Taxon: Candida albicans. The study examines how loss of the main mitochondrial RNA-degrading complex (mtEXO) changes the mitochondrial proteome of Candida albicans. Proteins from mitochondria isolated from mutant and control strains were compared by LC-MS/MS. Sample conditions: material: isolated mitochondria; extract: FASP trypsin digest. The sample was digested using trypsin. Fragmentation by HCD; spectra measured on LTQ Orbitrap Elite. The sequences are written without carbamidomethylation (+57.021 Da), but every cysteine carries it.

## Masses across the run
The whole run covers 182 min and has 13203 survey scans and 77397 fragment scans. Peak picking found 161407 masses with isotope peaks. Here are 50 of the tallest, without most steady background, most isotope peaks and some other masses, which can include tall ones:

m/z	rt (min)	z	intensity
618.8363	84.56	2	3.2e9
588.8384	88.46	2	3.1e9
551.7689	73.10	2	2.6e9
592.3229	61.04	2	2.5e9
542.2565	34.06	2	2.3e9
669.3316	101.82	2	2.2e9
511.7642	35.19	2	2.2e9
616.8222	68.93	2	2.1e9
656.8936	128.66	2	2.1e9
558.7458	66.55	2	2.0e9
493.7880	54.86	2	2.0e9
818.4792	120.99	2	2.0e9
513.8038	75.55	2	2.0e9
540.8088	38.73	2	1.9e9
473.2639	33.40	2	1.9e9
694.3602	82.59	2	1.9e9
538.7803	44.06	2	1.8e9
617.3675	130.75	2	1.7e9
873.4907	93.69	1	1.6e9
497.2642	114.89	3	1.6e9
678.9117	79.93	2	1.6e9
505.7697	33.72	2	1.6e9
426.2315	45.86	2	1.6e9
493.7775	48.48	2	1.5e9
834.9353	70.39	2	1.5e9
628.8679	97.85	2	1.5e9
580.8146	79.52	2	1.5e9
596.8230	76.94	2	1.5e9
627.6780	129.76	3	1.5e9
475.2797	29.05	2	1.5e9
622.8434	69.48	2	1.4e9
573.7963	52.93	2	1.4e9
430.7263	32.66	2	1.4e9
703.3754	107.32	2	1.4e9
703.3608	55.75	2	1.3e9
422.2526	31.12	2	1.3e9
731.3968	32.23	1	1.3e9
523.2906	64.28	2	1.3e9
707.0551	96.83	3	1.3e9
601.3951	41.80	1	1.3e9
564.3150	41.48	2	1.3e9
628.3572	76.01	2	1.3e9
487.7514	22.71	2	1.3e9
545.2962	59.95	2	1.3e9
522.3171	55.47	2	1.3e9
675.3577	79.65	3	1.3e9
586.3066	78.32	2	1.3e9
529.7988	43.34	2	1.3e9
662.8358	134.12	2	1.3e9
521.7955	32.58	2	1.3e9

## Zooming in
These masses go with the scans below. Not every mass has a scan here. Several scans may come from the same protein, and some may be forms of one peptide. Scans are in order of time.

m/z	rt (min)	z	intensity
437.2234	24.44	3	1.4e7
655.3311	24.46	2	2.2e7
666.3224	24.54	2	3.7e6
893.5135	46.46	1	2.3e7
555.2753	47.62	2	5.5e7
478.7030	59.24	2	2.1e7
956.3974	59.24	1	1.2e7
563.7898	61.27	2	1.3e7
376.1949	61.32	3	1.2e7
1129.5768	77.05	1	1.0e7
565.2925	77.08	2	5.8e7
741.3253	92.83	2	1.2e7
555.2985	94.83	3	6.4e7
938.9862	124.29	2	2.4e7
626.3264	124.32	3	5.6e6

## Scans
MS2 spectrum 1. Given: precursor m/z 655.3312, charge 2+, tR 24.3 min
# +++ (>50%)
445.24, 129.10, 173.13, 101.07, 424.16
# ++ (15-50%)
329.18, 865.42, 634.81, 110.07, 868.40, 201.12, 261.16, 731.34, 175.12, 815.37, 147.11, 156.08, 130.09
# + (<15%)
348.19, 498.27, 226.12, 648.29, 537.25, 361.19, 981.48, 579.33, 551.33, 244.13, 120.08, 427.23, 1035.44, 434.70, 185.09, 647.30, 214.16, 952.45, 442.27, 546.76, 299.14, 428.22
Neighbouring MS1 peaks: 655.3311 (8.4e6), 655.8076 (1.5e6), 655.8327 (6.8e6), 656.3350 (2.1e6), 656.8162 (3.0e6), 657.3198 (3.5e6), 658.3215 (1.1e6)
Putative peptide: SLQIHGNDPSNK
Probability correct: 99%
Ions assigned:
101.07 imm Q
110.07 imm H
129.10 y(1)-H2O
130.09 y(1)-NH3
147.11 y(1)
173.13 a(2)
185.09 internal PS
201.12 b(2)
244.13 y(2)-NH3
261.16 y(2)
299.14 internal PSN
329.18 b(3)
348.19 y(3)
424.16 internal HGND
427.23 y(4)-H2O
428.22 y(4)-NH3
434.70 y(8) 2+
442.27 b(4)
445.24 y(4)
546.76 y(10)-NH3 2+
551.33 a(5)
579.33 b(5)
731.34 y(7)
865.42 b(8)
868.40 y(8)
981.48 y(9)

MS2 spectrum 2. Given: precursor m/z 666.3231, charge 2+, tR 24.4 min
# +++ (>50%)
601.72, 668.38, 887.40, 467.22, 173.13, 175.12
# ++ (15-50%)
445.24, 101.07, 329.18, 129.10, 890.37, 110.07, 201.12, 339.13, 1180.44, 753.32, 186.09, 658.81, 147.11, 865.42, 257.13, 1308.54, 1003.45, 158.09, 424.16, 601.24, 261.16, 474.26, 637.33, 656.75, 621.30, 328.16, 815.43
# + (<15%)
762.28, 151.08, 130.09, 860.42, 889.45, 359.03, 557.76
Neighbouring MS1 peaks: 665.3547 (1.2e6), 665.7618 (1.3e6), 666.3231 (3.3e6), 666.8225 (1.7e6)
Against scan 1, this peptide measures about 21.98 Da heavier. Recurring here: scan 1's b(2), b(3), y(1), y(2) and y(4). Moved by the same mass: scan 1's b(8) to 887.40, y(7) to 753.32, y(8) to 890.37.
Putative peptide: SLQIHGNDPSNK with a sodium ion in place of a proton (+21.982 Da) (unlocalised)
Probability correct: 90%
Ions assigned:
101.07 imm Q
110.07 imm H
129.10 y(1)-H2O
130.09 y(1)-NH3
147.11 y(1)
173.13 a(2)
201.12 b(2)
261.16 y(2)
329.18 b(3)
445.24 y(4)
557.76 y(10)-NH3 2+
753.32 y(7)
887.40 b(8)
890.37 y(8)

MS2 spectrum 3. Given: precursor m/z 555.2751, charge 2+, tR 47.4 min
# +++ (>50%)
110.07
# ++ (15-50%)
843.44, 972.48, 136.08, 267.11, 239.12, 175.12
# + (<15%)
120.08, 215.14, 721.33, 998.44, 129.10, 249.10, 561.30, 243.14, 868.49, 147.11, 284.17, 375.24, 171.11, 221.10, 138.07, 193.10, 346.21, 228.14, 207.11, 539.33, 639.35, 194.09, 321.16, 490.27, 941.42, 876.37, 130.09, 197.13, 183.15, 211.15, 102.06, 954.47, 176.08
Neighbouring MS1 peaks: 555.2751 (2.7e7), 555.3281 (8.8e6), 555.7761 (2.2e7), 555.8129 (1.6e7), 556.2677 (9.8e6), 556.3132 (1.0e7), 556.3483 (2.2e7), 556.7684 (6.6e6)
Putative peptide: HEGFTSLYR
Probability correct: 99%
Ions assigned:
102.06 imm E
110.07 imm H
120.08 imm F
136.08 imm Y
175.12 y(1)
239.12 a(2)
249.10 b(2)-H2O
267.11 b(2)
321.16 y(2)-NH3
639.35 y(5)
843.44 y(7)
954.47 y(8)-H2O
972.48 y(8)

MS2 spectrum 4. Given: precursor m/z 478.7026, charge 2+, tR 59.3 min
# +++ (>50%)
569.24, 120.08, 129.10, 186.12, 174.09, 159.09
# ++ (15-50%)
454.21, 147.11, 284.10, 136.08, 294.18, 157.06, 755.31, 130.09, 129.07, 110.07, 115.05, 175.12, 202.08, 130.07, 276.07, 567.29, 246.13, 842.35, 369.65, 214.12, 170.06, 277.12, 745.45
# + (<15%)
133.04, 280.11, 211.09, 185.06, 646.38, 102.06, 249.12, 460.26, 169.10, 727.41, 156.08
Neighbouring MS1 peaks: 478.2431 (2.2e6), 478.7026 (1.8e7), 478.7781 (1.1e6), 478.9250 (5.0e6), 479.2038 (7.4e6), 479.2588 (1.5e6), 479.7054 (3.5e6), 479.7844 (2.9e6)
Putative peptide: NSWDCFK
Probability correct: 99%
Ions assigned:
120.08 imm F
129.10 y(1)-H2O
130.09 y(1)-NH3
133.04 imm C(cam)
147.11 y(1)
159.09 imm W
174.09 a(2)
185.06 b(2)-NH3
202.08 b(2)
276.07 internal DC
294.18 y(2)
369.65 y(5)-NH3 2+
454.21 y(3)
569.24 y(4)
842.35 y(6)

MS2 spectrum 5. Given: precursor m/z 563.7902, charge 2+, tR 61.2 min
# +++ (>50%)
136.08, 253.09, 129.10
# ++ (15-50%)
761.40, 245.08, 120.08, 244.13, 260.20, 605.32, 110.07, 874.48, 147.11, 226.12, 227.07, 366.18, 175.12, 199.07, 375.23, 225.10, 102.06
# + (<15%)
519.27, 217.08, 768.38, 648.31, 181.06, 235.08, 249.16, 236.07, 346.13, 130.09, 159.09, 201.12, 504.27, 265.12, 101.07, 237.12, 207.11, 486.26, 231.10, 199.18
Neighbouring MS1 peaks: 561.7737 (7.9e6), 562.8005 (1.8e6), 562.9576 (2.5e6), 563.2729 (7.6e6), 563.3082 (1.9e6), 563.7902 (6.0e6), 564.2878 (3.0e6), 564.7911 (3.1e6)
Putative peptide: DHILEWSAR
Probability correct: 99%
Ions assigned:
102.06 imm E
110.07 imm H
159.09 imm W
175.12 y(1)
225.10 a(2)
235.08 b(2)-H2O
253.09 b(2)
366.18 b(3)
519.27 y(4)
648.31 y(5)
761.40 y(6)
874.48 y(7)
Further peaks fit a co-eluting peptide: EDLYTEDKI/2 at m/z 563.27, with b(2) 245.08, y(2) 260.20, y(3) 375.23, y(4) 504.27, y(5) 605.32, y(6) 768.38

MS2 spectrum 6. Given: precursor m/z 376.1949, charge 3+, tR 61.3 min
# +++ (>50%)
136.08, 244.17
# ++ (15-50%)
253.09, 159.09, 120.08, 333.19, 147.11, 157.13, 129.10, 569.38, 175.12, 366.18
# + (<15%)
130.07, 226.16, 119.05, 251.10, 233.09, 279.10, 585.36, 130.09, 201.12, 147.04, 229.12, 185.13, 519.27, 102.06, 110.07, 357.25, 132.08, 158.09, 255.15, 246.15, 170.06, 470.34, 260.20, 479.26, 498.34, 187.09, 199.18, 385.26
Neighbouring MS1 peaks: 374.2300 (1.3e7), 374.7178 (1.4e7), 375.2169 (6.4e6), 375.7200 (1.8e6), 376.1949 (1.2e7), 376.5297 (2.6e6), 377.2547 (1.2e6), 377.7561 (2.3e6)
Same neutral mass as scan 5, at another charge and at about the same time. Recurring here: that scan's b(2), b(3), y(1) and y(4).
Putative peptide: DHILEWSAR
Probability correct: 99%
Ions assigned:
102.06 imm E
110.07 imm H
158.09 y(1)-NH3
159.09 imm W
175.12 y(1)
246.15 y(2)
253.09 b(2)
333.19 y(3)
366.18 b(3)
479.26 b(4)
519.27 y(4)

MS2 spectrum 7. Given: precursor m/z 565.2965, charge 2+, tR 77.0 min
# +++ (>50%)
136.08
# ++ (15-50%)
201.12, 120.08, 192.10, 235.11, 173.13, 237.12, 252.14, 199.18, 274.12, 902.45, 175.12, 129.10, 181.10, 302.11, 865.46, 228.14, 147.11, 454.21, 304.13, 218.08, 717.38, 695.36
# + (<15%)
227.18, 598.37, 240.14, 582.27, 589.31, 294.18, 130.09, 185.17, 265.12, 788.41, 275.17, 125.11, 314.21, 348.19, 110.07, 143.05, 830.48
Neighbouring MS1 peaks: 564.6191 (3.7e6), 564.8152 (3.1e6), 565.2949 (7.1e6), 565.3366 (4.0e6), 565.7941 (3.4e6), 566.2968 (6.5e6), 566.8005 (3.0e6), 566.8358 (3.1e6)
Putative peptide: YTGLIQCFK
Probability correct: 90%
Ions assigned:
120.08 imm F
129.10 y(1)-H2O
130.09 y(1)-NH3
136.08 imm Y
147.11 y(1)
237.12 a(2)
265.12 b(2)
294.18 y(2)
304.13 b(3)-H2O
454.21 y(3)
582.27 y(4)
695.36 y(5)
865.46 y(7)

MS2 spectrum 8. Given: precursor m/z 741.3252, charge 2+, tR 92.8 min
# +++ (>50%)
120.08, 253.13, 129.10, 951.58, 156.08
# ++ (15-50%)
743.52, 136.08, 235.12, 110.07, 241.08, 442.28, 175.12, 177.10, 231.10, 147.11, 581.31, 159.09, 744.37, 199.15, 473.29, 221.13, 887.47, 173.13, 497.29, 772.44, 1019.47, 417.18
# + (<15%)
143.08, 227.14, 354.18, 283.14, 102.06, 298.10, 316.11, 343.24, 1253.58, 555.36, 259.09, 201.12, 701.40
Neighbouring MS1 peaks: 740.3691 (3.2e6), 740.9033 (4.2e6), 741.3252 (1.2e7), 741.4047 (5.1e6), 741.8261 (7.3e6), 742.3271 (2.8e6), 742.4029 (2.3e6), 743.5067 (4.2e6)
Putative peptide: EEGFGSMYGGLTPH
Probability correct: 99%
Ions assigned:
102.06 a(1)
110.07 imm H
120.08 imm F
136.08 imm Y
156.08 y(1)
231.10 a(2)
235.12 y(2)-H2O
241.08 b(2)-H2O
253.13 y(2)
259.09 b(2)
298.10 b(3)-H2O
316.11 b(3)
354.18 y(3)
581.31 y(6)
744.37 y(7)
1019.47 y(10)

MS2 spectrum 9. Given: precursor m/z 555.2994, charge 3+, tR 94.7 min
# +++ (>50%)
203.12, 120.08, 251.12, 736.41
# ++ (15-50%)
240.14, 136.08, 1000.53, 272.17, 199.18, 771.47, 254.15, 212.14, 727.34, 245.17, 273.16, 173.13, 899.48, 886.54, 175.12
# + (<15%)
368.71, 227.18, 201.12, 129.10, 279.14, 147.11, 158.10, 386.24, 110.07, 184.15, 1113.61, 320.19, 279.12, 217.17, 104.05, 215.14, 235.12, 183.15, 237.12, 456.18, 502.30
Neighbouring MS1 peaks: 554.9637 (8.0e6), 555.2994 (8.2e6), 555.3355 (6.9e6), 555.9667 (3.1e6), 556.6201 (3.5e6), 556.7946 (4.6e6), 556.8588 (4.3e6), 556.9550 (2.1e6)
Putative peptide: FMASLITYPHEVVR isolated at M+1
Probability correct: 99%
Ions assigned:
104.05 imm M
110.07 imm H
120.08 imm F
136.08 imm Y
173.13 internal SL-CO
175.12 y(1)
199.18 internal LI-CO
201.12 internal SL
215.14 internal IT
227.18 internal LI
235.12 internal PH
251.12 a(2)
279.12 b(2)
320.19 y(5) 2+
368.71 y(6) 2+
502.30 y(4)
736.41 y(6)
899.48 y(7)
1000.53 y(8)
1113.61 y(9)

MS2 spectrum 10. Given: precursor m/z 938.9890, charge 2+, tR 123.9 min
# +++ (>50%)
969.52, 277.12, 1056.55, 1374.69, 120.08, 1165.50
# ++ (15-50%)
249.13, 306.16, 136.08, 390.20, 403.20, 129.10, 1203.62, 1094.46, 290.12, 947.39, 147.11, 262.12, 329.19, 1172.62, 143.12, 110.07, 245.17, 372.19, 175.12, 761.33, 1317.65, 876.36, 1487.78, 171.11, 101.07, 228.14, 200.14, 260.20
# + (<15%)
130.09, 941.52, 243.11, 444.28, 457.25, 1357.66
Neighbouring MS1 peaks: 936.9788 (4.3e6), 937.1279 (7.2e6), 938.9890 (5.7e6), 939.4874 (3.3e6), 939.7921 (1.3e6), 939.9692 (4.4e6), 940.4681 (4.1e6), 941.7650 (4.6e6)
Putative peptide: EFLLGNFSPTNSIQGPR
Probability correct: 99%
Ions assigned:
101.07 imm Q
120.08 imm F
143.12 internal LG-CO
171.11 internal LG
175.12 y(1)
249.13 a(2)
262.12 internal NF
277.12 b(2)
329.19 y(3)
372.19 b(3)-H2O
390.20 b(3)
457.25 y(4)
969.52 y(9)
1056.55 y(10)
1203.62 y(11)
1317.65 y(12)
1357.66 y(13)-NH3
1374.69 y(13)
1487.78 y(14)

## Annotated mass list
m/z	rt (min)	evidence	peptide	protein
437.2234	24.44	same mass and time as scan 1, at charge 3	SLQIHGNDPSNK	RIM2
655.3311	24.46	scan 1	SLQIHGNDPSNK	RIM2
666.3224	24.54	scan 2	SLQIHGNDPSNK + a sodium ion in place of a proton (+21.982 Da) (site open)	RIM2
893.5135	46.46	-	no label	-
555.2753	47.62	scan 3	HEGFTSLYR	RIM2
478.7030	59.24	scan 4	NSWDCFK	RIM2
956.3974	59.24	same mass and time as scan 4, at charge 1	NSWDCFK	RIM2
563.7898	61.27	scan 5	DHILEWSAR	RIM2
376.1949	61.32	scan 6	DHILEWSAR	RIM2
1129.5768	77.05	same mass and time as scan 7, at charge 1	YTGLIQCFK	RIM2
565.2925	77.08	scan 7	YTGLIQCFK	RIM2
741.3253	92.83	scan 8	EEGFGSMYGGLTPH	RIM2
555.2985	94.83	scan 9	FMASLITYPHEVVR isolated at M+1	RIM2
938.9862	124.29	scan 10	EFLLGNFSPTNSIQGPR	RIM2
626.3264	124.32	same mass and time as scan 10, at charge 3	EFLLGNFSPTNSIQGPR	RIM2

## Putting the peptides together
- Scans 1, 2, 3, 4, 5, 6, 7, 8, 9 and 10: 8 peptides of Mitochondrial thiamine pyrophosphate carrier 1 (RIM2, Q59TD1). These scans cover residues 178-194, 238-244, 249-257, 287-298, 302-310, 319-332, 348-356 and 361-374 of its 399 residues.